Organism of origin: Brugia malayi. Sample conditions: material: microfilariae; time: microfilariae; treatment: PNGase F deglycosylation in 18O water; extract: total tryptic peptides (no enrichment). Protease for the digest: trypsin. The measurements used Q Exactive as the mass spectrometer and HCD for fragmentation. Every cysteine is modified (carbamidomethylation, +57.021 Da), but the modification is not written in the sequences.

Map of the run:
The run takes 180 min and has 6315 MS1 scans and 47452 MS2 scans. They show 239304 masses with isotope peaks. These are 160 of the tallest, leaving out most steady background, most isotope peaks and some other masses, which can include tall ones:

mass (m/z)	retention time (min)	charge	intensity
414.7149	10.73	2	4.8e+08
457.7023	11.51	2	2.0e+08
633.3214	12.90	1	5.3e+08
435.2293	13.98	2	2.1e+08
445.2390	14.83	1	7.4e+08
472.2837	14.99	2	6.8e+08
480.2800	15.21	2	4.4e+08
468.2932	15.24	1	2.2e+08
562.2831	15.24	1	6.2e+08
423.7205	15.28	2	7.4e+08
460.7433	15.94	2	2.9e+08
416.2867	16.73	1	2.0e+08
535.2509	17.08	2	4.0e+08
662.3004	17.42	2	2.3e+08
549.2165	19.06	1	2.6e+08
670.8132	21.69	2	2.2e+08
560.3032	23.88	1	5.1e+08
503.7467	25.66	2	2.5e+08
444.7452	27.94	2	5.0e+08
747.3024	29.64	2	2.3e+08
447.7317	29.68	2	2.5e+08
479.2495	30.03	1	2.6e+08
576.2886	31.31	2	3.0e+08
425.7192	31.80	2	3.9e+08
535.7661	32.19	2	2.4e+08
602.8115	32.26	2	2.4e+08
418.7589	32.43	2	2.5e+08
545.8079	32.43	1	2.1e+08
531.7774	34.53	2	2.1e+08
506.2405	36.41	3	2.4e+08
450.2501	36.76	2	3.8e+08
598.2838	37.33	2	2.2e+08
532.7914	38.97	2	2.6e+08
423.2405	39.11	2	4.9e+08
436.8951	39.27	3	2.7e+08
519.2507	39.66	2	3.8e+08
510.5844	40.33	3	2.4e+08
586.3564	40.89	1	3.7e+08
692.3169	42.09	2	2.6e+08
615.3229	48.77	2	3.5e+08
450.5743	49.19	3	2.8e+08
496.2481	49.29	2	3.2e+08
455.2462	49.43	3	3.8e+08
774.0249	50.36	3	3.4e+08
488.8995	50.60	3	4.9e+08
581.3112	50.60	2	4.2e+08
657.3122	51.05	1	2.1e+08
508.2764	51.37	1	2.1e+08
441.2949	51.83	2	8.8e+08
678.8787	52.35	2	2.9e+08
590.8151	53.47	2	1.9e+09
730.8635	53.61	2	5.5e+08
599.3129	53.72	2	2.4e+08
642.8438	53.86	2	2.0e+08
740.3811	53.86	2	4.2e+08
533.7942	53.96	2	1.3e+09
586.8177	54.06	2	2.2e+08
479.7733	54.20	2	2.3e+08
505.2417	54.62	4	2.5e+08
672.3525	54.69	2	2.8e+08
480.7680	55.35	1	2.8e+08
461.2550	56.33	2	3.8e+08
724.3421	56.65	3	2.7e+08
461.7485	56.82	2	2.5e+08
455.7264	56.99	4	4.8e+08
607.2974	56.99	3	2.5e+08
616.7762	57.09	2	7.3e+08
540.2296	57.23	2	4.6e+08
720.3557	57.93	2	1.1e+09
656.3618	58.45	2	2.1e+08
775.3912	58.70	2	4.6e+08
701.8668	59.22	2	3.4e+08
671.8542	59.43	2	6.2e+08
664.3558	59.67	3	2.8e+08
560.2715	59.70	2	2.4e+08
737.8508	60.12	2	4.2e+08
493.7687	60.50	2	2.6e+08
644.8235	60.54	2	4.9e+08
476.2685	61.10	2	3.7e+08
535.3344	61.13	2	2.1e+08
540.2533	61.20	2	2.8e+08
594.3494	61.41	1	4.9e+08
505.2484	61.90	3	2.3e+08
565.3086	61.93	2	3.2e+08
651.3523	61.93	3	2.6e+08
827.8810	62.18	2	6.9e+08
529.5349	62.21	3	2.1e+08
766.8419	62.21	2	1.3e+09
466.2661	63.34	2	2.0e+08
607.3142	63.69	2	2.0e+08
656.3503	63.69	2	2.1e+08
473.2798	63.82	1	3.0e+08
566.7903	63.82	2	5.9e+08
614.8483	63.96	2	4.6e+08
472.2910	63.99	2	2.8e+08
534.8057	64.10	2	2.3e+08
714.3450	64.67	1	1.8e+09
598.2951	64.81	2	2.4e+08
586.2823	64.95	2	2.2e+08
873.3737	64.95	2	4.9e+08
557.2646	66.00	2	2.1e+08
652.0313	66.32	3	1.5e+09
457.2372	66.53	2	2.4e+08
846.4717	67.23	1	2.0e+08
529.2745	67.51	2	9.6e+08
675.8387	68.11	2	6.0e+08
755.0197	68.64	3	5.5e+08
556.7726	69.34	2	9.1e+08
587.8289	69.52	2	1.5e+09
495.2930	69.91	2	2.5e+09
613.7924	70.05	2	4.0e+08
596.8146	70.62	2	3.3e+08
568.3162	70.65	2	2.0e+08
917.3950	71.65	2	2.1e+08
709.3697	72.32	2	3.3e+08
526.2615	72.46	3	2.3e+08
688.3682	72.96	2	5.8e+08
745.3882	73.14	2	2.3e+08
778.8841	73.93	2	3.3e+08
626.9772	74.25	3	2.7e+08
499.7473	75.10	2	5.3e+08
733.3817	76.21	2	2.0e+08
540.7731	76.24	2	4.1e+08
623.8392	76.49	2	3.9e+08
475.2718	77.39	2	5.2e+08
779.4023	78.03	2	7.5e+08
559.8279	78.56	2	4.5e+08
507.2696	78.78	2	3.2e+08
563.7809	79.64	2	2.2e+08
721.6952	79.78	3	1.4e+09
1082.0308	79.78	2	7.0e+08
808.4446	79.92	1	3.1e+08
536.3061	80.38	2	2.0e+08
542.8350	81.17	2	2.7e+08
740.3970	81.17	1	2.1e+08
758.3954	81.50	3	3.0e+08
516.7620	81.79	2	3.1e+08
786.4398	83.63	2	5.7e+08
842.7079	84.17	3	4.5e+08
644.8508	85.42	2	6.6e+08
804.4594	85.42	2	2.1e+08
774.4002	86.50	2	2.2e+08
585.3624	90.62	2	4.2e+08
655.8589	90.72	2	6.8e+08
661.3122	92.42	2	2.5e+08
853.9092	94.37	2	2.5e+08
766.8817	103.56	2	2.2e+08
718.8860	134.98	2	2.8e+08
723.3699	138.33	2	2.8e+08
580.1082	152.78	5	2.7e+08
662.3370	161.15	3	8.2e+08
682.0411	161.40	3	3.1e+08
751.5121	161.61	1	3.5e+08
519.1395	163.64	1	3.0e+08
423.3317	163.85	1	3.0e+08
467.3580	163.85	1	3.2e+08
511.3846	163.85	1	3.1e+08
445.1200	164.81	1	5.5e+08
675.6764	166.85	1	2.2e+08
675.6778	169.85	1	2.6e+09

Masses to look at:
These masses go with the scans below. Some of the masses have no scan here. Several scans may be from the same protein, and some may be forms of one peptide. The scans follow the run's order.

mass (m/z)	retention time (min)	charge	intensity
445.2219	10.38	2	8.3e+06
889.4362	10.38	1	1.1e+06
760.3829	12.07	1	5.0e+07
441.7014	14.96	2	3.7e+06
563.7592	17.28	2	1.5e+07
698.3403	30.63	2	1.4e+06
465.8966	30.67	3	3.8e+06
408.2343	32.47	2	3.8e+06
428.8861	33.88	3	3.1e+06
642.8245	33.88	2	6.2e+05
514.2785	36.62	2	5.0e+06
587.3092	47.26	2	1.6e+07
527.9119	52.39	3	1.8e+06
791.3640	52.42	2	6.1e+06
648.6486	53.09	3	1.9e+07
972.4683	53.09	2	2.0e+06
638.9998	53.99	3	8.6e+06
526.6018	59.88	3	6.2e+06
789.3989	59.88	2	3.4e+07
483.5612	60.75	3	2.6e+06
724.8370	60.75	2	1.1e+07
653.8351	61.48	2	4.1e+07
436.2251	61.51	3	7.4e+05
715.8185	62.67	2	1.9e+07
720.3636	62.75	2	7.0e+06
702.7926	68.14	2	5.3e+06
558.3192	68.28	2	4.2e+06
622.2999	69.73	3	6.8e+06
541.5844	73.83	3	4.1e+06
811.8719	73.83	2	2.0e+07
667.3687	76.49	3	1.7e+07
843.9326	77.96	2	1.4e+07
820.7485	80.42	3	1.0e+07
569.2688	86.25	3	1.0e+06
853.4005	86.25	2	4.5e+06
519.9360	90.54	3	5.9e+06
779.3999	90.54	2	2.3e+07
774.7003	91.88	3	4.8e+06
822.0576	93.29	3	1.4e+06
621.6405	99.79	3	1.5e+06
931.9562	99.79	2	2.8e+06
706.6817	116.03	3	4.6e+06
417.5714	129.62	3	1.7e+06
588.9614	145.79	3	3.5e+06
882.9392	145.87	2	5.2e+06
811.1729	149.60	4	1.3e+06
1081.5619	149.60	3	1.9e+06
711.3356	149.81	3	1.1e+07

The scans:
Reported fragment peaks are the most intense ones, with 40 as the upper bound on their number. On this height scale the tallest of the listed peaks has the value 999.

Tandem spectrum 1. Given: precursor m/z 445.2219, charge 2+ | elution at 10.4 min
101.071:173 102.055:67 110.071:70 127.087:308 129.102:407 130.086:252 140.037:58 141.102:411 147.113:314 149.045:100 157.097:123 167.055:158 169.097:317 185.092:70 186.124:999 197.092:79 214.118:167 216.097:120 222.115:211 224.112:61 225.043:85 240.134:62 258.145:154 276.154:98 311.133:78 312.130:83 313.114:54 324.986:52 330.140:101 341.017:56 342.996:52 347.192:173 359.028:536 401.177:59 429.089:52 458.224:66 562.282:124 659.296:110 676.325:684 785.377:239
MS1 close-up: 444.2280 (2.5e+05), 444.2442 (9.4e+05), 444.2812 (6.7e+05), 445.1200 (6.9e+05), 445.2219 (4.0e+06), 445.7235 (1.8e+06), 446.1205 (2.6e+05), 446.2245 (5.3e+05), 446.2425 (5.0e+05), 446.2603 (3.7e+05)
Fragment matches:
147.11,y1
276.15,y2
347.19,y3
562.28,y5
676.33,y6
214.12,b2
129.10,y1-H2O
130.09,y1-NH3
258.15,y2-H2O
458.22,y4-NH3
659.30,y6-NH3
197.09,b2-NH3
311.13,b3-NH3
186.12,a2
216.10,int(SQ)
312.13,int(NSQ-H2O)
330.14,int(NSQ)
401.18,int(NSQA)
101.07,immonium Q
102.06,immonium E
Peptide: NVNSQAEK
How sure: almost certain, 99%
Other contenders: none found
Source protein: Spectrin beta chain (Bma-unc-70, A0A1I9G2K0)

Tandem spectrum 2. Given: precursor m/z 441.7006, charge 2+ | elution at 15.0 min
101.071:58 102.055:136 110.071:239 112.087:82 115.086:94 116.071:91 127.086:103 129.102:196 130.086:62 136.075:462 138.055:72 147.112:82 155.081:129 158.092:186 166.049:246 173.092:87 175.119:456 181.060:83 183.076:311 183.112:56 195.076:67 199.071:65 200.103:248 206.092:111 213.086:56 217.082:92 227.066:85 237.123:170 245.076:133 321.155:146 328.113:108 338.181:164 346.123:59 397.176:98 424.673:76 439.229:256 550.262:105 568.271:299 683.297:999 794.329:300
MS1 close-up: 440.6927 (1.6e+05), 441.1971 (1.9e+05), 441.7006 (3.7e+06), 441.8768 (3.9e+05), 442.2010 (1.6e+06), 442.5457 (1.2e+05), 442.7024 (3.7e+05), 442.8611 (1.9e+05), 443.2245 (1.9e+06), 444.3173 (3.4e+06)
Fragment matches:
175.12,y1
338.18,y2
439.23,y3
568.27,y4
683.30,y5
200.10,b2
158.09,y1-NH3
321.16,y2-NH3
550.26,y4-H2O
794.33,y6-NH3
397.18,y6-H2O++
183.08,b2-NH3
217.08,int(DE-CO)
227.07,int(DE-H2O)
245.08,int(DE)
328.11,int(DET-H2O)
346.12,int(DET)
101.07,immonium Q
102.06,immonium E
112.09,immonium R-NH3
136.08,immonium Y
Peptide: AQDETYR
How sure: almost certain, 99%
Other contenders: none found
Source protein: Spectrin beta chain (Bma-unc-70, A0A1I9G2K0)

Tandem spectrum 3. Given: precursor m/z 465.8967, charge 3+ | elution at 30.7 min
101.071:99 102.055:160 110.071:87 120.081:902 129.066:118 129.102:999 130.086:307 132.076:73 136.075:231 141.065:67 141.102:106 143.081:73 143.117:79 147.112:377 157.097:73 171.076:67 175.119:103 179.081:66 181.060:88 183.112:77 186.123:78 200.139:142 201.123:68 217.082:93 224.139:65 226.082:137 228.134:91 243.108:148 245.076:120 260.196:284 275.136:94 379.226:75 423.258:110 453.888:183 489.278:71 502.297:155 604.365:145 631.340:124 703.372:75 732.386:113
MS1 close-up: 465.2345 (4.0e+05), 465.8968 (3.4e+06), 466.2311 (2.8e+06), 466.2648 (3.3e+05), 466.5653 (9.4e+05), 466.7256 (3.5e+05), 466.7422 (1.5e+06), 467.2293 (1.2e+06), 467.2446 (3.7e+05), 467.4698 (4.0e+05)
Fragment matches:
147.11,y1
260.20,y2
502.30,y4
631.34,y5
732.39,y6
186.12,b2
129.10,y1-H2O
130.09,y1-NH3
101.07,immonium Q
102.06,immonium E
120.08,immonium F
Peptide: GKDEFSTENQIK
How sure: almost certain, 99%
Other contenders: none found
Source protein: Spectrin beta chain (Bma-unc-70, A0A1I9G2K0)

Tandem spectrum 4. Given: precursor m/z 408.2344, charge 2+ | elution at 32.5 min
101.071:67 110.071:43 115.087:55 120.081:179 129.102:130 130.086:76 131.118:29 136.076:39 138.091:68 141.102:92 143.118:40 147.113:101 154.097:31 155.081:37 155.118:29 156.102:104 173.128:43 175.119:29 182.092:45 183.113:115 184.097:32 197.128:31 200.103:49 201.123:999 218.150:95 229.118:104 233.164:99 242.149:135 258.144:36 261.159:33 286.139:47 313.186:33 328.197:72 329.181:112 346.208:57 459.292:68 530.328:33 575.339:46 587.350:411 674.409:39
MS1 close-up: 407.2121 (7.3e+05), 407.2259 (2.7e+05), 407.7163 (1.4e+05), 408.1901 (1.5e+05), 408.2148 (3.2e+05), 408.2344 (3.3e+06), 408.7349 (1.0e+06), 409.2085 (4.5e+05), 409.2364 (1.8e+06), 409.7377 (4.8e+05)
Fragment matches:
147.11,y1
218.15,y2
346.21,y3
459.29,y4
530.33,y5
587.35,y6
229.12,b2
286.14,b3
129.10,y1-H2O
130.09,y1-NH3
328.20,y3-H2O
329.18,y3-NH3
201.12,a2
258.14,a3
200.10,int(QA)
242.15,int(IQ)
313.19,int(AIQ)
101.07,immonium Q
Peptide: DLGAIQAK
How sure: almost certain, 99%
Other contenders: none found
Source protein: Spectrin beta chain (Bma-unc-70, A0A1I9G2K0)

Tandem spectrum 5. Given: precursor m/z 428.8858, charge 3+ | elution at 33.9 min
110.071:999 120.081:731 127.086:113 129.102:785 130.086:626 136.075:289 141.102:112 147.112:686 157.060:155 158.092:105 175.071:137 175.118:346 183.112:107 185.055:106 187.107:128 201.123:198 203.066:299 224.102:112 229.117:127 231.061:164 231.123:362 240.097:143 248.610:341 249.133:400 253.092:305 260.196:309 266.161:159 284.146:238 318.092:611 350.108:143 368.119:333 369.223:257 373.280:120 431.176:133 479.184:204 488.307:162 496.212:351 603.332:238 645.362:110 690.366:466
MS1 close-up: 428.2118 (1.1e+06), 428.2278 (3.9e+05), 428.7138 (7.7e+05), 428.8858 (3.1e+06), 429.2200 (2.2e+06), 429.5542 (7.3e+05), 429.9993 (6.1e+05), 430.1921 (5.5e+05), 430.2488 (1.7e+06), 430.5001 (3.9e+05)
Fragment matches:
147.11,y1
260.20,y2
373.28,y3
488.31,y4
603.33,y5
690.37,y6
266.16,b2
496.21,b4
248.61,b4++
129.10,y1-H2O
130.09,y1-NH3
249.13,b2-NH3
479.18,b4-NH3
240.10,b4-NH3++
175.07,int(SD-CO)
185.06,int(SD-H2O)
187.11,int(VS)
201.12,int(DL-CO)
203.07,int(SD)
229.12,int(DL)
231.06,int(DD)
253.09,int(HD)
318.09,int(SDD)
368.12,int(HDD)
431.18,int(SDDL)
110.07,immonium H
Peptide: KHDDVSDDLLK
How sure: almost certain, 99%
Other contenders: none found
Source protein: Spectrin beta chain (Bma-unc-70, A0A1I9G2K0)

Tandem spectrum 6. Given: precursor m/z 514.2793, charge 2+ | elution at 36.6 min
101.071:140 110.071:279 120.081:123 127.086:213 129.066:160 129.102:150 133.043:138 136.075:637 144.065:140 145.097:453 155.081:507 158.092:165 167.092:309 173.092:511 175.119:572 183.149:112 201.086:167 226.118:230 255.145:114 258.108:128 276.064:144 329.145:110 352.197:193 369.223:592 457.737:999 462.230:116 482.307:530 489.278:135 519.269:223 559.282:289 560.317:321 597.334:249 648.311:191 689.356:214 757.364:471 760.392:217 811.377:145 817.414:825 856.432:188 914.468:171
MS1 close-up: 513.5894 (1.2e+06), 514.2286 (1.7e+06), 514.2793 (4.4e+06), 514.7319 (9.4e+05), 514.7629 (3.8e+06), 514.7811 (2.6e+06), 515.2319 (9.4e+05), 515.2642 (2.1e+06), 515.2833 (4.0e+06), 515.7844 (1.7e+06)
Fragment matches:
175.12,y1
489.28,y4
560.32,y5
689.36,y6
760.39,y7
817.41,y8
914.47,y9
457.74,y9++
158.09,y1-NH3
183.15,a2
226.12,int(PGA)
258.11,int(GAE)
329.15,int(GAEA)
Peptide: IPGAEAINSR
How sure: almost certain, 99%
Other contenders: none found
Source protein: Spectrin beta chain (Bma-unc-70, A0A1I9G2K0)
Apparently also in the isolation window: TAVCDIPPR (2+, m/z 514.76): b2 173.09, y3 369.22, y4 482.31, y5 597.33, y6 757.36, y7 856.43

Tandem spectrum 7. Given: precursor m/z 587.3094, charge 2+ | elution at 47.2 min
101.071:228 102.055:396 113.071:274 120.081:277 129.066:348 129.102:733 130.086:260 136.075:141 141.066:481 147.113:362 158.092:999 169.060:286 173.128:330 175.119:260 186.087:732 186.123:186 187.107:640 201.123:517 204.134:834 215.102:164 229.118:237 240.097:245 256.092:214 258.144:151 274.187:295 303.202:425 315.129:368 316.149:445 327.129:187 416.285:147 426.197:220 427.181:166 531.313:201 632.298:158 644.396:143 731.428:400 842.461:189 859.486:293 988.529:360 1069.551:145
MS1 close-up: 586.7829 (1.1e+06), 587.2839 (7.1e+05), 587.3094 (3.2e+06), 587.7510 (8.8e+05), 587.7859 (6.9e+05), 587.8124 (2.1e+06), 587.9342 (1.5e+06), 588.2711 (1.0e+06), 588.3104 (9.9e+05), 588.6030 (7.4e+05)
Fragment matches:
147.11,y1
204.13,y2
303.20,y3
416.29,y4
531.31,y5
644.40,y6
731.43,y7
859.49,y8
988.53,y9
186.09,b2
315.13,b3
129.10,y1-H2O
130.09,y1-NH3
186.12,y2-H2O
187.11,y2-NH3
842.46,y8-NH3
169.06,b2-NH3
158.09,a2
173.13,int(SL-CO)
201.12,int(SL)
229.12,int(LD)
316.15,int(SLD)
101.07,immonium Q
102.06,immonium E
Peptide: NAEQSLDIVGK
How sure: almost certain, 99%
Other contenders: none found
Source protein: Spectrin beta chain (Bma-unc-70, A0A1I9G2K0)

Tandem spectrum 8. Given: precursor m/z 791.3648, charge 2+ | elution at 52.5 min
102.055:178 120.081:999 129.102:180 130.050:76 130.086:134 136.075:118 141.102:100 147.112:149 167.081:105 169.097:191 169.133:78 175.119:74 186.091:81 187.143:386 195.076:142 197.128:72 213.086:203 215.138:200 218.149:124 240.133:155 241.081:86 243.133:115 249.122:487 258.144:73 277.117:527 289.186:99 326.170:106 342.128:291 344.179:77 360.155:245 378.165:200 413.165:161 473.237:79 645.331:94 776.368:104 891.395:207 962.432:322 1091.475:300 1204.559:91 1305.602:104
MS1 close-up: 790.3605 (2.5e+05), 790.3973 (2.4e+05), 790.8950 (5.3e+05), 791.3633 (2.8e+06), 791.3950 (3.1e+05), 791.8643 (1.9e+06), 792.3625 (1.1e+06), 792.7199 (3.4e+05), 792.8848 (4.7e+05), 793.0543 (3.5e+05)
Fragment matches:
147.11,y1
218.15,y2
289.19,y3
645.33,y6
776.37,y7
891.40,y8
962.43,y9
1091.48,y10
1204.56,y11
1305.60,y12
277.12,b2
378.17,b3
129.10,y1-H2O
130.09,y1-NH3
360.16,b3-H2O
473.24,b4-H2O
249.12,a2
187.14,int(TL-CO)
197.13,int(TL-H2O)
215.14,int(TL)
243.13,int(LE)
326.17,int(ETL-H2O)
344.18,int(ETL)
102.06,immonium E
120.08,immonium F
Peptide: FETLEADMNNQAAK
How sure: almost certain, 99%
Other contenders: none found
Source protein: Spectrin beta chain (Bma-unc-70, A0A1I9G2K0)

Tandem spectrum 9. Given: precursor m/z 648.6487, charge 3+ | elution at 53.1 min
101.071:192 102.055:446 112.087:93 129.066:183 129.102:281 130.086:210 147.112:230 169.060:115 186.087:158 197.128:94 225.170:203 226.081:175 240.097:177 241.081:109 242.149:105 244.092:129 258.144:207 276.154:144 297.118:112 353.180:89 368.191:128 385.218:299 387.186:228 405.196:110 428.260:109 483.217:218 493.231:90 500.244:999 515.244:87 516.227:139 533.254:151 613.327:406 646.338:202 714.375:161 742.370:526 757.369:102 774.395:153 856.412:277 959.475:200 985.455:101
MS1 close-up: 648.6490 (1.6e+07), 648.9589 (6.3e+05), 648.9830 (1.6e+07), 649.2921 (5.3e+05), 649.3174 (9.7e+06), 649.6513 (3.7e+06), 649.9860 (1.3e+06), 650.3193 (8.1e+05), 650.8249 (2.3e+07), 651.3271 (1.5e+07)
Fragment matches:
147.11,y1
276.15,y2
405.20,y3
533.25,y4
646.34,y5
774.40,y6
959.48,y8
385.22,b3
500.24,b4
613.33,b5
742.37,b6
856.41,b7
985.46,b8
493.23,b8++
129.10,y1-H2O
130.09,y1-NH3
258.14,y2-H2O
387.19,y3-H2O
515.24,y4-H2O
516.23,y4-NH3
757.37,y6-NH3
368.19,b3-NH3
483.22,b4-NH3
714.38,a6
186.09,int(GQ)
226.08,int(EN-H2O)
242.15,int(QL)
244.09,int(EN)
101.07,immonium Q
102.06,immonium E
112.09,immonium R-NH3
Peptide: RLDDLENEGQQLQEEK
How sure: almost certain, 99%
Other contenders: none found
Source protein: Spectrin beta chain (Bma-unc-70, A0A1I9G2K0)

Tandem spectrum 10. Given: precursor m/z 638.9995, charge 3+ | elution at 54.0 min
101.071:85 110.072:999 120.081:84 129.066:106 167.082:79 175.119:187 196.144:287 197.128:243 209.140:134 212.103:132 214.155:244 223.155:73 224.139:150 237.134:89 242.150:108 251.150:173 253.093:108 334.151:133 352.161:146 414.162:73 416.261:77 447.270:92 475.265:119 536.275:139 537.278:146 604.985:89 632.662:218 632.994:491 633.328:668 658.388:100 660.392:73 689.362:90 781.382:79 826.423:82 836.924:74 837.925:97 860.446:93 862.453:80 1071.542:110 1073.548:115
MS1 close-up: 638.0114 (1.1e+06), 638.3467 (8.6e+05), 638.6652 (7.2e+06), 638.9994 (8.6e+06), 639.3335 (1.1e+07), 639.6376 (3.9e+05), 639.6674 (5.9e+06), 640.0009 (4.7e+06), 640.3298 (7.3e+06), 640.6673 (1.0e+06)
Fragment matches:
175.12,y1
416.26,y3
658.39,y5
860.45,y7
1071.54,y9
536.28,y9++
836.92,y14++
242.15,b2
224.14,b2-H2O
475.27,b4-NH3
689.36,b6-NH3
826.42,b7-NH3
101.07,a1
214.16,a2
632.66,prec-H2O+++
632.99,prec-NH3+++
209.14,int(HV-CO)
212.10,int(PN)
223.16,int(LH-CO)
237.13,int(HV)
251.15,int(LH)
253.09,int(DH)
352.16,int(HVD)
414.16,int(PNSD)
110.07,immonium H
633.33,prec-NH3+++ M+1
Peptide: QLLHVDHPNSDEILQR selected as M+1
How sure: highly likely, 90%
Other contenders: none found
Source protein: Spectrin beta chain (Bma-unc-70, A0A1I9G2K0)

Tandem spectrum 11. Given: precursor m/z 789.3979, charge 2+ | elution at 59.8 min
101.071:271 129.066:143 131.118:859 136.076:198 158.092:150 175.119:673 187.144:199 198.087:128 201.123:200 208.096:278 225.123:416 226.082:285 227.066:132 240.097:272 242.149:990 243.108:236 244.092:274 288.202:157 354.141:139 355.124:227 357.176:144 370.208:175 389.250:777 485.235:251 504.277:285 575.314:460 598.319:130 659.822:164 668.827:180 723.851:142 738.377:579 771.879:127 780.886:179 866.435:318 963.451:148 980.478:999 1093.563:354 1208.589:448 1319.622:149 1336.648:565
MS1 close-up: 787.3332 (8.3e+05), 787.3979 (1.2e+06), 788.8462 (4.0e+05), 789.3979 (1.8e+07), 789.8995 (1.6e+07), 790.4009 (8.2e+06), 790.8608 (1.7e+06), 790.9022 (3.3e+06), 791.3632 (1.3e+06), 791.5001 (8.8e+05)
Fragment matches:
175.12,y1
288.20,y2
389.25,y3
504.28,y4
575.31,y5
738.38,y6
866.44,y7
980.48,y8
1093.56,y9
1208.59,y10
1336.65,y11
668.83,y11++
242.15,b2
370.21,b3
485.24,b4
598.32,b5
158.09,y1-NH3
963.45,y8-NH3
1319.62,y11-NH3
659.82,y11-H2O++
723.85,y12-H2O++
225.12,b2-NH3
780.89,prec-NH3++
243.11,int(NQ)
244.09,int(QD)
357.18,int(QDI)
101.07,immonium Q
136.08,immonium Y
Peptide: LQQDINQYADTIR
How sure: almost certain, 99%
Other contenders: none found
Source protein: Spectrin beta chain (Bma-unc-70, A0A1I9G2K0)

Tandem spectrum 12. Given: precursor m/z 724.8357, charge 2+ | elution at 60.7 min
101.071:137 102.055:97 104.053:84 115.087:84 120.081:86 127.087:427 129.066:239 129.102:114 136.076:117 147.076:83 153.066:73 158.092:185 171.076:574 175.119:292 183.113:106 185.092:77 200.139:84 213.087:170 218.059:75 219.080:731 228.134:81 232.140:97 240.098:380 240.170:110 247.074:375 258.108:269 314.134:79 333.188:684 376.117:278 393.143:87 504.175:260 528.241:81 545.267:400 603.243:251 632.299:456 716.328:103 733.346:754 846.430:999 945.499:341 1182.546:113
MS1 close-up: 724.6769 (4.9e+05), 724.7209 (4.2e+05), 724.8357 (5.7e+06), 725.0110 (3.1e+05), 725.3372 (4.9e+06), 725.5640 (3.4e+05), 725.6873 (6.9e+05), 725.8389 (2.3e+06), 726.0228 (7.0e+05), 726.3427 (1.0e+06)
Fragment matches:
175.12,y1
232.14,y2
333.19,y3
545.27,y5
632.30,y6
733.35,y7
846.43,y8
945.50,y9
247.07,b2
376.12,b3
504.18,b4
603.24,b5
716.33,b6
158.09,y1-NH3
528.24,y5-NH3
219.08,a2
185.09,int(SP)
200.14,int(QV-CO)
213.09,int(PD)
228.13,int(QV)
240.10,int(EQ-H2O)
258.11,int(EQ)
314.13,int(PDT)
101.07,immonium Q
102.06,immonium E
104.05,immonium M
Peptide: DMEQVLTSPDTGR
How sure: almost certain, 99%
Other contenders: none found
Source protein: Spectrin beta chain (Bma-unc-70, A0A1I9G2K0)

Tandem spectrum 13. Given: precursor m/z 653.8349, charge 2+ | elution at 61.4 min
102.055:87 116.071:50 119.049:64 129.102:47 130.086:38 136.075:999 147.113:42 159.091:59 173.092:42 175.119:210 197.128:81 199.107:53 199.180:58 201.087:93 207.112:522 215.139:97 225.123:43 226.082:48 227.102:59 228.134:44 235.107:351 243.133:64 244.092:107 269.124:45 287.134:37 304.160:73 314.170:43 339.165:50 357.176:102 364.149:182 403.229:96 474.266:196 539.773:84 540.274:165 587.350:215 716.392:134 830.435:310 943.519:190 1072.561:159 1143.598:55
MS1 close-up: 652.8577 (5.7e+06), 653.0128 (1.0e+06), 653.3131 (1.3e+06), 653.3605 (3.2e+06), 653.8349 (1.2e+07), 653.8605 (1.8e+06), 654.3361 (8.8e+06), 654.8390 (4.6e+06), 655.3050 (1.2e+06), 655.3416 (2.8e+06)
Fragment matches:
175.12,y1
304.16,y2
403.23,y3
474.27,y4
587.35,y5
716.39,y6
830.44,y7
943.52,y8
1072.56,y9
1143.60,y10
235.11,b2
364.15,b3
287.13,y2-NH3
207.11,a2
173.09,int(AE-CO)
201.09,int(AE)
215.14,int(EL-CO)
225.12,int(EL-H2O)
226.08,int(NE-H2O)
228.13,int(LN)
243.13,int(EL)
244.09,int(NE)
314.17,int(AEL)
339.17,int(ELN-H2O)
357.18,int(ELN)
102.06,immonium E
136.08,immonium Y
Peptide: YAELNELAVER
How sure: almost certain, 99%
Other contenders: none found
Source protein: Spectrin beta chain (Bma-unc-70, A0A1I9G2K0)

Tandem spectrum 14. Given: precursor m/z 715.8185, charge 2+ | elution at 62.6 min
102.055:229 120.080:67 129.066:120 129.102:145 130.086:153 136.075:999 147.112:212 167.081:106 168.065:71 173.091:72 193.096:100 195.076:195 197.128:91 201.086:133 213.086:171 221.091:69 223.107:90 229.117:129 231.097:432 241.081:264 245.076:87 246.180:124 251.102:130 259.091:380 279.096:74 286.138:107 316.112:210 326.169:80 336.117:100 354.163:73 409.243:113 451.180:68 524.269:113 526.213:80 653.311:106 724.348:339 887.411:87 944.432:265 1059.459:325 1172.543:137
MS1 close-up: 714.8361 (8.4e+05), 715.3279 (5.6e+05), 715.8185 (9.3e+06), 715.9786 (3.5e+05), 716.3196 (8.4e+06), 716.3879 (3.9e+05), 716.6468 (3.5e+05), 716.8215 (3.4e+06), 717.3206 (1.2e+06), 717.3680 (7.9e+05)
Fragment matches:
147.11,y1
246.18,y2
409.24,y3
524.27,y4
653.31,y5
724.35,y6
887.41,y7
944.43,y8
1059.46,y9
1172.54,y10
259.09,b2
129.10,y1-H2O
130.09,y1-NH3
241.08,b2-H2O
354.16,b3-H2O
526.21,b5-H2O
102.06,a1
231.10,a2
173.09,int(AE-CO)
193.10,int(GY-CO)
201.09,int(AE)
221.09,int(GY)
229.12,int(ID)
245.08,int(ED)
251.10,int(DY-CO)
279.10,int(DY)
286.14,int(IDG)
316.11,int(AED)
336.12,int(DGY)
136.08,immonium Y
Peptide: EEIDGYAEDYVK
How sure: almost certain, 99%
Other contenders: none found
Source protein: Spectrin beta chain (Bma-unc-70, A0A1I9G2K0)

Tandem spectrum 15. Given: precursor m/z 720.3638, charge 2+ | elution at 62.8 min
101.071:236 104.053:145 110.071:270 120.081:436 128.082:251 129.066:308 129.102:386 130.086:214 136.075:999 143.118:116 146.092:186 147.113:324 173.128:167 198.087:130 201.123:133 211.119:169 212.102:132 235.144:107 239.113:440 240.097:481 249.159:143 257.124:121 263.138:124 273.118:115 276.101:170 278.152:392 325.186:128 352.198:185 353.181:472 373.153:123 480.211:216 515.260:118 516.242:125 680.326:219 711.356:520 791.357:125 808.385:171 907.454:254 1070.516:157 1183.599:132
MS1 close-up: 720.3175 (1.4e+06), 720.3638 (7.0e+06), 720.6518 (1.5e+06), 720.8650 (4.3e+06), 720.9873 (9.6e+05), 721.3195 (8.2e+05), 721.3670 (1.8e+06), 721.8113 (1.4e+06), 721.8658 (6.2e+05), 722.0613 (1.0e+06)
Fragment matches:
147.11,y1
278.15,y2
480.21,y4
680.33,y6
808.39,y7
907.45,y8
1070.52,y9
1183.60,y10
257.12,b2
129.10,y1-H2O
130.09,y1-NH3
791.36,y7-NH3
239.11,b2-H2O
240.10,b2-NH3
352.20,b3-H2O
353.18,b3-NH3
515.26,b4-H2O
516.24,b4-NH3
101.07,a1
711.36,prec-H2O++
173.13,int(SI-CO)
201.12,int(SI)
235.14,int(YV-CO)
263.14,int(YV)
104.05,immonium M
136.08,immonium Y
Peptide: QQLYVQSISDMK
How sure: almost certain, 99%
Other contenders: none found
Source protein: Spectrin beta chain (Bma-unc-70, A0A1I9G2K0)

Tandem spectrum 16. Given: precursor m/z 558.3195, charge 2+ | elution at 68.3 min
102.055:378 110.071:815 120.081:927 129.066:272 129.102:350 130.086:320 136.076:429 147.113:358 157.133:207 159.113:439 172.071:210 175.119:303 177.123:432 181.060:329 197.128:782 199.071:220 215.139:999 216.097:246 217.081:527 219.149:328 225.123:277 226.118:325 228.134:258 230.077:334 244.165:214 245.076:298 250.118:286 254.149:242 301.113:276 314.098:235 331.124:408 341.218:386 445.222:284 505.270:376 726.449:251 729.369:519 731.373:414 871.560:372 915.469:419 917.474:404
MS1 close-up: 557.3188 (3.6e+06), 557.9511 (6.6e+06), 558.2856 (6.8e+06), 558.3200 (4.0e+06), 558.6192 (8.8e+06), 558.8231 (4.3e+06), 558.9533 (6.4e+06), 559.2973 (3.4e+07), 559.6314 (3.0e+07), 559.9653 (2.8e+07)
Fragment matches:
147.11,y1
871.56,y8
245.08,b2
129.10,y1-H2O
130.09,y1-NH3
217.08,a2
102.06,immonium E
Peptide: DEGTVQLLIK
How sure: about even, 60%
Other contenders: none found
Source protein: Spectrin beta chain (Bma-unc-70, A0A1I9G2K0), if the peptide is right

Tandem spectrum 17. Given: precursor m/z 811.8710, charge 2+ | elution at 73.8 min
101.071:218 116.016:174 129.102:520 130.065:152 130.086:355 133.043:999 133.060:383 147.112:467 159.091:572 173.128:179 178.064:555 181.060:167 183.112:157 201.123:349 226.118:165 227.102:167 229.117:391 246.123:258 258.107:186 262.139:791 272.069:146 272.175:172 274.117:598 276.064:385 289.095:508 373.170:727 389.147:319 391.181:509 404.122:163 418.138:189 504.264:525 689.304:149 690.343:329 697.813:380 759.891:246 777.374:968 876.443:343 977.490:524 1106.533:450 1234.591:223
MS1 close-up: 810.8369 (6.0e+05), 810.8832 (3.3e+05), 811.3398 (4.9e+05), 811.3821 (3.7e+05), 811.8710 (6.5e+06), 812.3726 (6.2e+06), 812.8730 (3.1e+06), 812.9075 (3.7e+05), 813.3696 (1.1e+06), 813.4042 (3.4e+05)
Fragment matches:
147.11,y1
262.14,y2
391.18,y3
504.26,y4
690.34,y5
777.37,y6
876.44,y7
977.49,y8
1106.53,y9
1234.59,y10
697.81,y11++
229.12,b2
389.15,b3
129.10,y1-H2O
130.09,y1-NH3
373.17,y3-H2O
689.30,y11-NH3++
201.12,a2
246.12,int(SW-CO)
258.11,int(QE)
274.12,int(SW)
276.06,int(DC)
289.10,int(CQ)
404.12,int(DCQ)
418.14,int(CQE)
101.07,immonium Q
133.04,immonium C(cam)
159.09,immonium W
Peptide: IDCQETVSWIEDK
How sure: almost certain, 99%
Other contenders: none found
Source protein: Spectrin beta chain (Bma-unc-70, A0A1I9G2K0)

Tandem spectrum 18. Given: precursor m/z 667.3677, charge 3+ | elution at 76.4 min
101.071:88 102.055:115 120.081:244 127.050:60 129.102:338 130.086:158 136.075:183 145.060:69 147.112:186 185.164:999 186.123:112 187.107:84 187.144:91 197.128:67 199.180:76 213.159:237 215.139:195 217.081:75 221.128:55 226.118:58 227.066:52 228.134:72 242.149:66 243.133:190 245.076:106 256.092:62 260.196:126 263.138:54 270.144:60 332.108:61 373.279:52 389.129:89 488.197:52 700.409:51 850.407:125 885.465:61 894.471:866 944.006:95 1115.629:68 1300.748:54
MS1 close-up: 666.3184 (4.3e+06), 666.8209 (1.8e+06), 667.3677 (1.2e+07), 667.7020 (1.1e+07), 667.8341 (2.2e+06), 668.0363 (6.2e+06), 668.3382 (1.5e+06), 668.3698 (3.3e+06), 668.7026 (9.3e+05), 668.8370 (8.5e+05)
Fragment matches:
147.11,y1
260.20,y2
373.28,y3
187.14,y3++
1115.63,y10
1300.75,y12
700.41,y13++
894.47,y17++
944.01,y18++
213.16,b2
885.47,b9
129.10,y1-H2O
130.09,y1-NH3
185.16,a2
127.05,int(GS-H2O)
145.06,int(GS)
186.12,int(GK)
217.08,int(SE)
227.07,int(ED-H2O)
228.13,int(VQ)
242.15,int(QL)
245.08,int(ED)
332.11,int(SED)
389.13,int(GSED)
101.07,immonium Q
102.06,immonium E
Peptide: LVGSEDVGKDEGTVQLLIK
How sure: highly likely, 90%
Other contenders: none found
Source protein: Spectrin beta chain (Bma-unc-70, A0A1I9G2K0)

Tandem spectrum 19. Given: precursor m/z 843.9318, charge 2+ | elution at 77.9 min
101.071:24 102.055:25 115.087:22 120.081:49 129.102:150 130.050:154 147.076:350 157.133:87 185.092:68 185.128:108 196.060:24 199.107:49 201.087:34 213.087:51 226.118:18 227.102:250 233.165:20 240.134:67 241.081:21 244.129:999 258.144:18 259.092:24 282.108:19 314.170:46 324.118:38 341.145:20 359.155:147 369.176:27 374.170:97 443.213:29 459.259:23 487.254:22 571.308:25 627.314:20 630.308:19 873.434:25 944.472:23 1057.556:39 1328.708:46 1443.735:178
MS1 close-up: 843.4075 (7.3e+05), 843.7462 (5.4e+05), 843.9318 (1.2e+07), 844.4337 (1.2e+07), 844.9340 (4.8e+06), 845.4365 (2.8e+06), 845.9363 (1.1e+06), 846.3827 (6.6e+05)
Fragment matches:
147.08,y1
244.13,y2
359.16,y3
630.31,y6
185.13,b2
314.17,b3
443.21,b4
571.31,b5
944.47,b8
1057.56,b9
1328.71,b12
1443.74,b13
130.05,y1-NH3
226.12,y2-H2O
227.10,y2-NH3
341.15,y3-H2O
873.43,y8-NH3
157.13,a2
185.09,int(DP-CO)
201.09,int(AE)
213.09,int(DP)
240.13,int(EK-H2O)
241.08,int(EE-H2O)
258.14,int(EK)
259.09,int(EE)
374.17,int(PEF)
487.25,int(PEFL)
101.07,immonium Q
102.06,immonium E
120.08,immonium F
Peptide: LAEEKPEFLGTIDPQ
How sure: almost certain, 99%
Other contenders: none found
Source protein: Spectrin beta chain (Bma-unc-70, A0A1I9G2K0)

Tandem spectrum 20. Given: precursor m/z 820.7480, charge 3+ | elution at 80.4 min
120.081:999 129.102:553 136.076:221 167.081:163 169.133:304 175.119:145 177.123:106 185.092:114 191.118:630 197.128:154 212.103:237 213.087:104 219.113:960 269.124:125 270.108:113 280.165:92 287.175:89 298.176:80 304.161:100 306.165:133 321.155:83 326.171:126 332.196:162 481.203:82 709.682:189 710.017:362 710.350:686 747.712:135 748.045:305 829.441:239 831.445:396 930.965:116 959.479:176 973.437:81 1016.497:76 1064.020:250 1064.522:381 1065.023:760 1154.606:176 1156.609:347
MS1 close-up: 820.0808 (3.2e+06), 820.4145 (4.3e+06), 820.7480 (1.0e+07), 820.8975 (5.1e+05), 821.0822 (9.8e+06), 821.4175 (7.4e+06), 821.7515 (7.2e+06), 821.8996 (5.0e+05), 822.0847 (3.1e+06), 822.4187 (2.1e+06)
Fragment matches:
175.12,y1
304.16,y2
829.44,y7
1154.61,y10
1064.02,y20++
709.68,y20+++
219.11,b2
332.20,b3
191.12,a2
269.12,int(PNG)
270.11,int(GPD)
280.17,int(PSL-H2O)
298.18,int(PSL)
326.17,int(PVE)
481.20,int(PNGPD)
120.08,immonium F
136.08,immonium Y
710.02,y20+++ M+1
710.35,y20+++ M+2
1064.52,y20++ M+1
1065.02,y20++ M+2
Peptide: FALPNGPDGSGYKPVEPSLVEER selected as M+2
How sure: highly likely, 85%
Other contenders: none found
Source protein: Spectrin beta chain (Bma-unc-70, A0A1I9G2K0)

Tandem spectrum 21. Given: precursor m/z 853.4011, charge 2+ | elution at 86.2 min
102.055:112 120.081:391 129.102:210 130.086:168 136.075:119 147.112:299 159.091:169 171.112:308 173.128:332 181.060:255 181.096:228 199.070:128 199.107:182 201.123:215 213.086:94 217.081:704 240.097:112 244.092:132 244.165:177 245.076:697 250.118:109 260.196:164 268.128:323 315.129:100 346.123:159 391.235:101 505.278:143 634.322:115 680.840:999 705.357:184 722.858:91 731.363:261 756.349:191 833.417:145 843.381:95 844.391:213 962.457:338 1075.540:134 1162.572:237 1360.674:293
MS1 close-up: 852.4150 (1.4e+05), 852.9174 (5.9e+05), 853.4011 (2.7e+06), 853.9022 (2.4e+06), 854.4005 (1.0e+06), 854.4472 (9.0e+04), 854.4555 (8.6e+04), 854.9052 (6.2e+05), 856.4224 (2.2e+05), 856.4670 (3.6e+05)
Fragment matches:
147.11,y1
260.20,y2
391.24,y3
505.28,y4
634.32,y5
705.36,y6
833.42,y7
962.46,y8
1075.54,y9
1162.57,y10
1360.67,y12
680.84,y12++
731.36,y13++
245.08,b2
346.12,b3
129.10,y1-H2O
130.09,y1-NH3
217.08,a2
844.39,prec-H2O++
171.11,int(TP-CO)
173.13,int(SL-CO)
181.10,int(TP-H2O)
199.11,int(TP)
201.12,int(SL)
244.09,int(EN)
315.13,int(AEN)
102.06,immonium E
Peptide: DETPTSLEQAENMLK
How sure: almost certain, 99%
Other contenders: none found
Source protein: Spectrin beta chain (Bma-unc-70, A0A1I9G2K0)

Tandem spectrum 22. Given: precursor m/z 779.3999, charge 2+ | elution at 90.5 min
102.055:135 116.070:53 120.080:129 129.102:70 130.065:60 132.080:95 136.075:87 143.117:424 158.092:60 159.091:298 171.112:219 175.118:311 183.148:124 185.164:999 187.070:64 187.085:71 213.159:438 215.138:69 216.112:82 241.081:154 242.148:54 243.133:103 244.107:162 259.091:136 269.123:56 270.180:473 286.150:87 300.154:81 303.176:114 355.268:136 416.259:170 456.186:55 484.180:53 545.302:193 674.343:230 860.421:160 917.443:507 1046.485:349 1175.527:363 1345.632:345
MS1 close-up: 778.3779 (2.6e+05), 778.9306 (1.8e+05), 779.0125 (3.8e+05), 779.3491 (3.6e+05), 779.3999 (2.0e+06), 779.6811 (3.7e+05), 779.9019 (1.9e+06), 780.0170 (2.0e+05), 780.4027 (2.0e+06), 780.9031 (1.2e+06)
Fragment matches:
175.12,y1
303.18,y2
416.26,y3
545.30,y4
674.34,y5
860.42,y6
917.44,y7
1046.49,y8
1175.53,y9
1345.63,y11
213.16,b2
270.18,b3
158.09,y1-NH3
286.15,y2-NH3
185.16,a2
143.12,int(GL-CO)
171.11,int(GL)
187.07,int(EG)
215.14,int(LE-CO)
216.11,int(GW-CO)
241.08,int(EE-H2O)
242.15,int(LQ)
243.13,int(LE)
244.11,int(GW)
259.09,int(EE)
300.15,int(GLE)
102.06,immonium E
159.09,immonium W
Peptide: LVGLEEGWEELQR
How sure: almost certain, 99%
Other contenders: none found
Source protein: Spectrin beta chain (Bma-unc-70, A0A1I9G2K0)

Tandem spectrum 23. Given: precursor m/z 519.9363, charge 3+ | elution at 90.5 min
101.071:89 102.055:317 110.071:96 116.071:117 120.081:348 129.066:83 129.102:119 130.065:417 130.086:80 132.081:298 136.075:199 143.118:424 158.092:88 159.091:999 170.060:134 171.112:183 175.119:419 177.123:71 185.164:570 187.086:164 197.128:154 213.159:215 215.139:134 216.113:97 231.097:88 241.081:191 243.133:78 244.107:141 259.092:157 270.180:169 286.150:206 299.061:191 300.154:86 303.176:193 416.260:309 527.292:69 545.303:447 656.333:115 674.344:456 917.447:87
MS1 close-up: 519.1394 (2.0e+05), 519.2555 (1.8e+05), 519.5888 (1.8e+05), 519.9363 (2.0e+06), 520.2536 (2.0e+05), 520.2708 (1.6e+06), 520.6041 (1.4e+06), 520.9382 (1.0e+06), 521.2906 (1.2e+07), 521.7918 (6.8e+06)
Same neutral mass as scan 22, in a different charge state and at about the same time. The peaks in common include scan 22's b2, b3, y1, y2, y3, y4, y5 and y7.
Fragment matches:
175.12,y1
303.18,y2
416.26,y3
545.30,y4
674.34,y5
917.45,y7
213.16,b2
270.18,b3
158.09,y1-NH3
286.15,y2-NH3
527.29,y4-H2O
656.33,y5-H2O
185.16,a2
143.12,int(GL-CO)
171.11,int(GL)
215.14,int(LE-CO)
216.11,int(GW-CO)
231.10,int(EE-CO)
241.08,int(EE-H2O)
243.13,int(LE)
244.11,int(GW)
259.09,int(EE)
300.15,int(GLE)
101.07,immonium Q
102.06,immonium E
159.09,immonium W
Peptide: LVGLEEGWEELQR
How sure: almost certain, 99%
Other contenders: none found
Source protein: Spectrin beta chain (Bma-unc-70, A0A1I9G2K0)

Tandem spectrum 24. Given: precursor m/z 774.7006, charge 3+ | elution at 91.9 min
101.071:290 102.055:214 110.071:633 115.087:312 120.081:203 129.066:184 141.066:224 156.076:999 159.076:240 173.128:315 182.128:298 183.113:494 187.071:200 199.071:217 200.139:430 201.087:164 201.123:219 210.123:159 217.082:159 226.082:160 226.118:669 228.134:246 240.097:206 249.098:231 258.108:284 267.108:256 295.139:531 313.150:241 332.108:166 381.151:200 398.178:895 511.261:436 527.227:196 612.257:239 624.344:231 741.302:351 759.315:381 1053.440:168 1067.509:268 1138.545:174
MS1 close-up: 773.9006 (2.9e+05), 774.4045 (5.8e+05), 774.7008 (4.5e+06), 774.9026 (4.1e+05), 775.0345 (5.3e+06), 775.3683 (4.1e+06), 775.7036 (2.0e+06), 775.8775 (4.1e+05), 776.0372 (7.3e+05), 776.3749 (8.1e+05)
Fragment matches:
156.08,y1
398.18,y3
511.26,y4
624.34,y5
1067.51,y9
1138.55,y10
228.13,b2
759.32,b7
267.11,y2-NH3
381.15,y3-NH3
210.12,b2-H2O
612.26,b6-H2O
741.30,b7-H2O
1053.44,b10-H2O
101.07,a1
200.14,a2
141.07,int(AS-H2O)
159.08,int(AS)
173.13,int(SL-CO)
183.11,int(SL-H2O)
187.07,int(AD)
199.07,int(SE-H2O)
201.09,int(AE)
201.12,int(SL)
217.08,int(SE)
226.12,int(PQ)
240.10,int(EQ-H2O)
258.11,int(EQ)
295.14,int(PQS-H2O)
313.15,int(PQS)
332.11,int(SED)
102.06,immonium E
110.07,immonium H
Peptide: QVASEDEPQSLADAEQLLNQH
How sure: highly likely, 90%
Other contenders: none found
Source protein: Spectrin beta chain (Bma-unc-70, A0A1I9G2K0)

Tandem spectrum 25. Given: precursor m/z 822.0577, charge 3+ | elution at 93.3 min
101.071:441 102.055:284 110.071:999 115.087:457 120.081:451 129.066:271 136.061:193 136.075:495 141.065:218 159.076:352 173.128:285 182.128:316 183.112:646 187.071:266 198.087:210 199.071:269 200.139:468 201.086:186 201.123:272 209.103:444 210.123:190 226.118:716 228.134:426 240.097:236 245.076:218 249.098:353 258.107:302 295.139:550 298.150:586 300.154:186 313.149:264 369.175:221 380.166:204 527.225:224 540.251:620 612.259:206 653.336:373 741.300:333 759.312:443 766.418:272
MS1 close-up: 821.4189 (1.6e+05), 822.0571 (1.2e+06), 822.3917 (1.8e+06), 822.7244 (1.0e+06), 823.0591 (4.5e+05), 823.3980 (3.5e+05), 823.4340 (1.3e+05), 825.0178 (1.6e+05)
Relative to scan 24, this peptide measures about 142.07 Da heavier. The peaks in common include scan 24's b2 and b7. Moved by the same mass: that scan's y1 to 298.15 (y3 here), y3 to 540.25 (y5 here), y4 to 653.34 (y6 here), y5 to 766.42 (y7 here).
Fragment matches:
298.15,y3
540.25,y5
653.34,y6
766.42,y7
228.13,b2
759.31,b7
210.12,b2-H2O
369.18,b4-NH3
612.26,b6-H2O
741.30,b7-H2O
101.07,a1
200.14,a2
258.11,int(ADA)
295.14,int(PQS-H2O)
300.15,int(LAD)
313.15,int(PQS)
380.17,int(NQH)
102.06,immonium E
110.07,immonium H
Peptide: QVASEDEPQSLADAEQLLNQHAA
How sure: highly likely, 90%
Other contenders: none found
Source protein: Spectrin beta chain (Bma-unc-70, A0A1I9G2K0)

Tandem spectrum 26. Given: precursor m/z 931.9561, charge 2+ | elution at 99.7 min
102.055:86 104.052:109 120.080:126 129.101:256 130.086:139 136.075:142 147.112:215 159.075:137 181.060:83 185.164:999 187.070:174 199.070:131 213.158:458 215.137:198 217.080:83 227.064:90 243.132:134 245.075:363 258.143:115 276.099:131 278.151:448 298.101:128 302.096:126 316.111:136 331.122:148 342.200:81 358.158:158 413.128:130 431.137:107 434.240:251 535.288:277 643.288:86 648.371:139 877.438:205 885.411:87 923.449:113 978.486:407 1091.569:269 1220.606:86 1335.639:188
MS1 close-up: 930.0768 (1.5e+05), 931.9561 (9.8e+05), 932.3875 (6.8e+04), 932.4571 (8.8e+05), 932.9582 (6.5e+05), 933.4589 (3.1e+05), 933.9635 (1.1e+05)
Fragment matches:
147.11,y1
278.15,y2
434.24,y4
535.29,y5
648.37,y6
877.44,y8
978.49,y9
1091.57,y10
1220.61,y11
1335.64,y12
213.16,b2
342.20,b3
643.29,b6
885.41,b8
129.10,y1-H2O
130.09,y1-NH3
185.16,a2
159.08,int(TG)
187.07,int(DA)
215.14,int(LT)
217.08,int(ED-CO)
227.06,int(ED-H2O)
243.13,int(LE)
245.08,int(ED)
258.14,int(TGV)
298.10,int(EDA-H2O)
302.10,int(DAD)
316.11,int(EDA)
331.12,int(TND)
358.16,int(LED)
431.14,int(EDAD)
102.06,immonium E
104.05,immonium M
Peptide: VLEDADELTNDLTGVMK
How sure: almost certain, 99%
Other contenders: none found
Source protein: Spectrin beta chain (Bma-unc-70, A0A1I9G2K0)

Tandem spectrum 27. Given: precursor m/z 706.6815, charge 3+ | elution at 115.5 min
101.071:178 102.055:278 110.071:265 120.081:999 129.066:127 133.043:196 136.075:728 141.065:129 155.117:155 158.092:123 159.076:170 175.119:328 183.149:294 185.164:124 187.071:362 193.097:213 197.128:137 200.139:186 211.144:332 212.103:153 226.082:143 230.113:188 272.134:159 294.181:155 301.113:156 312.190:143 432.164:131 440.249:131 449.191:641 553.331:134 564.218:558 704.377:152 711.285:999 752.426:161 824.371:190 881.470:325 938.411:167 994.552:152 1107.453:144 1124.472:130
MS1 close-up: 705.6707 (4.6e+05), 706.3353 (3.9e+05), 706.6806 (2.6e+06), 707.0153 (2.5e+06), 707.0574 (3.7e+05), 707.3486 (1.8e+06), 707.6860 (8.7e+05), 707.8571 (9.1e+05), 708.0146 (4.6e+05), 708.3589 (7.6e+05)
Fragment matches:
175.12,y1
449.19,y3
564.22,y4
711.29,y5
824.37,y6
938.41,y7
1124.47,y9
211.14,b2
553.33,b5
752.43,b7
881.47,b8
994.55,b9
158.09,y1-NH3
272.13,y2-NH3
432.16,y3-NH3
1107.45,y9-NH3
183.15,a2
159.08,int(GE-CO)
187.07,int(GE)
212.10,int(TQ-H2O)
230.11,int(TQ)
294.18,int(PLT-H2O)
301.11,int(GEN)
312.19,int(PLT)
440.25,int(PLTQ)
101.07,immonium Q
102.06,immonium E
120.08,immonium F
133.04,immonium C(cam)
Peptide: LPLTQAQEIGENLFDCNR
How sure: almost certain, 98%
Other contenders: none found
Source protein: Spectrin beta chain (Bma-unc-70, A0A1I9G2K0)

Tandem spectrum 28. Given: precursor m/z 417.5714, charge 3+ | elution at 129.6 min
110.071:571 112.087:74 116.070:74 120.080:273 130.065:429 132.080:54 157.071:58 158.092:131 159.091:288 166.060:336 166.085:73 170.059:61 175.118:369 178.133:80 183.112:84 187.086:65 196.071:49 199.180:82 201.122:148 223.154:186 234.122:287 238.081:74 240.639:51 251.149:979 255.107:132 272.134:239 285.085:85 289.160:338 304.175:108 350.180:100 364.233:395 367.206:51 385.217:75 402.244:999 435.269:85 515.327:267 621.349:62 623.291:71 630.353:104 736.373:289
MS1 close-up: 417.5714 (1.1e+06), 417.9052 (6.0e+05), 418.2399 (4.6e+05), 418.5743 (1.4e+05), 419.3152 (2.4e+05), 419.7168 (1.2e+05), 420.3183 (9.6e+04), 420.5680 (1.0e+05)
Fragment matches:
175.12,y1
289.16,y2
402.24,y3
515.33,y4
630.35,y5
251.15,b2
364.23,b3
435.27,b4
621.35,b5
736.37,b6
158.09,y1-NH3
272.13,y2-NH3
385.22,y3-NH3
223.15,a2
110.07,immonium H
112.09,immonium R-NH3
159.09,immonium W
Peptide: IHIAWDILNR
How sure: almost certain, 99%
Other contenders: none found
Source protein: Spectrin beta chain (Bma-unc-70, A0A1I9G2K0)

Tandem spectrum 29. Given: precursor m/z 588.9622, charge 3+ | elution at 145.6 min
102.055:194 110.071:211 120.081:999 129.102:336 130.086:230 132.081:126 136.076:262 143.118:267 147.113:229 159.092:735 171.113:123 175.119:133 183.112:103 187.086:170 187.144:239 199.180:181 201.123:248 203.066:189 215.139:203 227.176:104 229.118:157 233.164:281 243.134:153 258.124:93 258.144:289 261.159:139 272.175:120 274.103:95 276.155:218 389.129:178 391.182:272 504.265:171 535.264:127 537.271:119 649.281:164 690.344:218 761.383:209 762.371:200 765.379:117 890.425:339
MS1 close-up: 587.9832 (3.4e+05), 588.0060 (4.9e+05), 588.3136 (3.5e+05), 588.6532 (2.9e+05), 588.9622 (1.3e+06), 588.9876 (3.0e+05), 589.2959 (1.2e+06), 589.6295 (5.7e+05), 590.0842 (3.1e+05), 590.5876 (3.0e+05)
Fragment matches:
147.11,y1
276.16,y2
391.18,y3
504.27,y4
690.34,y5
761.38,y6
890.43,y7
261.16,b2
649.28,b6
762.37,b7
129.10,y1-H2O
130.09,y1-NH3
258.14,y2-H2O
233.16,a2
199.18,int(II-CO)
201.12,int(DI-CO)
203.07,int(SD)
215.14,int(IE-CO)
227.18,int(II)
229.12,int(DI)
243.13,int(IE)
258.12,int(AW)
274.10,int(SDA)
389.13,int(SDAD)
102.06,immonium E
120.08,immonium F
159.09,immonium W
Peptide: LFSDADIIEAWIDEK
How sure: almost certain, 99%
Other contenders: none found
Source protein: Spectrin beta chain (Bma-unc-70, A0A1I9G2K0)

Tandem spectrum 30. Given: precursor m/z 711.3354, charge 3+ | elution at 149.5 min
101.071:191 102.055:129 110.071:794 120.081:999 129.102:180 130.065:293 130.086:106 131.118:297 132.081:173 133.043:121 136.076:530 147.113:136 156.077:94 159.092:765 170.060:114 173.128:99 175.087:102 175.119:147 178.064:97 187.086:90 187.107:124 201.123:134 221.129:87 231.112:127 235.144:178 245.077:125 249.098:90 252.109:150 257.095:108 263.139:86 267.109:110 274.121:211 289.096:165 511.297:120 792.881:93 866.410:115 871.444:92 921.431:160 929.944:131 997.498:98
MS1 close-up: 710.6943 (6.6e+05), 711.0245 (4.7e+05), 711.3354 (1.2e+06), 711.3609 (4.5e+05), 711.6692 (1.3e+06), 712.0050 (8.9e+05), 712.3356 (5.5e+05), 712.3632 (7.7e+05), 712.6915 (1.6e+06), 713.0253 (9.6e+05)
Fragment matches:
147.11,y1
511.30,y4
997.50,y8
929.94,y14++
274.12,b2
129.10,y1-H2O
130.09,y1-NH3
921.43,y14-NH3++
245.08,int(DE)
249.10,int(EH-H2O)
252.11,int(HN)
267.11,int(EH)
289.10,int(CQ)
101.07,immonium Q
102.06,immonium E
110.07,immonium H
120.08,immonium F
133.04,immonium C(cam)
159.09,immonium W
Peptide: LCQFWWDVDELEHNLK
How sure: highly likely, 90%
Other contenders: none found
Source protein: Spectrin beta chain (Bma-unc-70, A0A1I9G2K0)

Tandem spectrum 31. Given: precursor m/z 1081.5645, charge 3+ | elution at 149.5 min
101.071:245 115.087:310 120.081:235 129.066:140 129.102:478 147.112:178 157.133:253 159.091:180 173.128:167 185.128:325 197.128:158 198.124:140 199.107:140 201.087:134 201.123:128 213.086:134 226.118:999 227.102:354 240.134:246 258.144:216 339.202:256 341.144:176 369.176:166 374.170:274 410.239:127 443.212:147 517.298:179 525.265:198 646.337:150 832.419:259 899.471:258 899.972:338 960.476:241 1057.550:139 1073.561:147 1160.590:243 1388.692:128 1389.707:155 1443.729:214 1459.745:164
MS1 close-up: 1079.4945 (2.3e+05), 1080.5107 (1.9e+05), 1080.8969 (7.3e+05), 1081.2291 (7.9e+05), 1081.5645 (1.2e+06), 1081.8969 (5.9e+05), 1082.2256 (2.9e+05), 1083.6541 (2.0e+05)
Fragment matches:
147.11,y1
517.30,y4
646.34,y5
832.42,y6
960.48,y7
1073.56,y8
1160.59,y9
1388.69,y11
1459.75,y12
899.47,y15++
185.13,b2
443.21,b4
1057.55,b9
1443.73,b13
129.10,y1-H2O
258.14,y2-H2O
157.13,a2
173.13,int(LS-CO)
198.12,int(PQ-CO)
199.11,int(PE-CO)
201.09,int(AE)
201.12,int(LS)
213.09,int(DP)
226.12,int(PQ)
227.10,int(PE)
339.20,int(PQI)
341.14,int(DPQ)
374.17,int(PEF)
410.24,int(PQIA)
525.27,int(PQIAD)
101.07,immonium Q
120.08,immonium F
159.09,immonium W
899.97,y15++ M+1
1389.71,y11 M+1
Peptide: LAEEKPEFLGTIDPQIADLSIQWEQLEK selected as M+2
How sure: highly likely, 90%
Other contenders: none found
Source protein: Spectrin beta chain (Bma-unc-70, A0A1I9G2K0)

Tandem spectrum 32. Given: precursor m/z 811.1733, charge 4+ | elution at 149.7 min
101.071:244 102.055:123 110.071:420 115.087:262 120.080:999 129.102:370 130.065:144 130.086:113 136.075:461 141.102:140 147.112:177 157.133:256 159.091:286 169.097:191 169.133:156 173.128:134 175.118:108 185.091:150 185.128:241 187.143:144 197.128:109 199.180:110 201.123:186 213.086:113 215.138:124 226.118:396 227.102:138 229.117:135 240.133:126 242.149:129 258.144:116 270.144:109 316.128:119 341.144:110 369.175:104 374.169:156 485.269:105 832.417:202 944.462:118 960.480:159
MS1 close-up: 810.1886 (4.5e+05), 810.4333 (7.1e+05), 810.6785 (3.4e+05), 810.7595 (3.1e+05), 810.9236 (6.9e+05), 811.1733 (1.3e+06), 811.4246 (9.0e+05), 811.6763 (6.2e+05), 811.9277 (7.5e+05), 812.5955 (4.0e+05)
Fragment matches:
147.11,y1
832.42,y6
960.48,y7
185.13,b2
944.46,b8
129.10,y1-H2O
130.09,y1-NH3
258.14,y2-H2O
157.13,a2
341.14,int(DPQ)
374.17,int(PEF)
101.07,immonium Q
102.06,immonium E
120.08,immonium F
159.09,immonium W
Peptide: LAEEKPEFLGTIDPQIADLSIQWEQLEK selected as M+1
How sure: about even, 60%
Other contenders: none found
Source protein: Spectrin beta chain (Bma-unc-70, A0A1I9G2K0), if the peptide is right

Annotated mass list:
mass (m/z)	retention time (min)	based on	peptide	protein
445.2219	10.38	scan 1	NVNSQAEK	Bma-unc-70
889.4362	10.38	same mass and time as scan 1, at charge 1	NVNSQAEK	Bma-unc-70
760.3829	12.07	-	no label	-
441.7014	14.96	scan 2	AQDETYR	Bma-unc-70
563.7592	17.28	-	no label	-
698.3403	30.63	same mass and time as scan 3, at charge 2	GKDEFSTENQIK	Bma-unc-70
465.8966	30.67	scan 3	GKDEFSTENQIK	Bma-unc-70
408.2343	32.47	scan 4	DLGAIQAK	Bma-unc-70
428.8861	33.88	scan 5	KHDDVSDDLLK	Bma-unc-70
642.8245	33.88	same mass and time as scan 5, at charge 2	KHDDVSDDLLK	Bma-unc-70
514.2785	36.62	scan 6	IPGAEAINSR	Bma-unc-70
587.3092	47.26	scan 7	NAEQSLDIVGK	Bma-unc-70
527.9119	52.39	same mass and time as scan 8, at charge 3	FETLEADMNNQAAK	Bma-unc-70
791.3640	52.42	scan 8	FETLEADMNNQAAK	Bma-unc-70
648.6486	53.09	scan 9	RLDDLENEGQQLQEEK	Bma-unc-70
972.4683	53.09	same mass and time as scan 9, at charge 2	RLDDLENEGQQLQEEK	Bma-unc-70
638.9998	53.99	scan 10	QLLHVDHPNSDEILQR selected as M+1	Bma-unc-70
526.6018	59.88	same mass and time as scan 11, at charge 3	LQQDINQYADTIR	Bma-unc-70
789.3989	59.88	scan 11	LQQDINQYADTIR	Bma-unc-70
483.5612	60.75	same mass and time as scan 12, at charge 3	DMEQVLTSPDTGR	Bma-unc-70
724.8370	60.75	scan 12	DMEQVLTSPDTGR	Bma-unc-70
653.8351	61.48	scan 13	YAELNELAVER	Bma-unc-70
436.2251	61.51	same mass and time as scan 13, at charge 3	YAELNELAVER	Bma-unc-70
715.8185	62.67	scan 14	EEIDGYAEDYVK	Bma-unc-70
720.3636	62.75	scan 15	QQLYVQSISDMK	Bma-unc-70
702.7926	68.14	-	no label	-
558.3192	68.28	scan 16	DEGTVQLLIK (uncertain)	Bma-unc-70, if the peptide is right
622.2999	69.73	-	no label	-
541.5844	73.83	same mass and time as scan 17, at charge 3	IDCQETVSWIEDK	Bma-unc-70
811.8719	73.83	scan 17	IDCQETVSWIEDK	Bma-unc-70
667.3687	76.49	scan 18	LVGSEDVGKDEGTVQLLIK	Bma-unc-70
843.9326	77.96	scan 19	LAEEKPEFLGTIDPQ	Bma-unc-70
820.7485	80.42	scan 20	FALPNGPDGSGYKPVEPSLVEER selected as M+2	Bma-unc-70
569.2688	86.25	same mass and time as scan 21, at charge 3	DETPTSLEQAENMLK	Bma-unc-70
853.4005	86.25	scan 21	DETPTSLEQAENMLK	Bma-unc-70
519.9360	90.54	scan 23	LVGLEEGWEELQR	Bma-unc-70
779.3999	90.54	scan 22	LVGLEEGWEELQR	Bma-unc-70
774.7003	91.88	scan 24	QVASEDEPQSLADAEQLLNQH	Bma-unc-70
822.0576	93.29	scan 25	QVASEDEPQSLADAEQLLNQHAA	Bma-unc-70
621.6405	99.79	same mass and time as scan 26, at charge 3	VLEDADELTNDLTGVMK	Bma-unc-70
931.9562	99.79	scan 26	VLEDADELTNDLTGVMK	Bma-unc-70
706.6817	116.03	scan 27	LPLTQAQEIGENLFDCNR	Bma-unc-70
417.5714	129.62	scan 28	IHIAWDILNR	Bma-unc-70
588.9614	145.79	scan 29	LFSDADIIEAWIDEK	Bma-unc-70
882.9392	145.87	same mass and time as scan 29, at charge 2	LFSDADIIEAWIDEK	Bma-unc-70
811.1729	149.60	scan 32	LAEEKPEFLGTIDPQIADLSIQWEQLEK selected as M+1 (uncertain)	Bma-unc-70, if the peptide is right
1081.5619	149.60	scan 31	LAEEKPEFLGTIDPQIADLSIQWEQLEK selected as M+2	Bma-unc-70
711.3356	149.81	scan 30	LCQFWWDVDELEHNLK	Bma-unc-70

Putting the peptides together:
- Scans 1, 2, 3, 4, 5, 6, 7, 8, 9, 10, 11, 12, 13, 14, 15, 17, 18, 19, 20, 21, 22, 23, 24, 25, 26, 27, 28, 29, 30 and 31: 29 peptides of Spectrin beta chain (Bma-unc-70, A0A1I9G2K0). These scans cover residues 636-666, 674-684, 694-722, 736-772, 820-849, 908-922, 945-958, 968-983, 1016-1028, 1031-1047, 1058-1065, 1094-1103, 1138-1160, 1163-1174, 1198-1210, 1249-1263, 1352-1358, 1394-1421, 1436-1447, 1579-1596, 1694-1705 and 1710-1722 of its 2416 residues. Scans 16 and 32 may belong here too.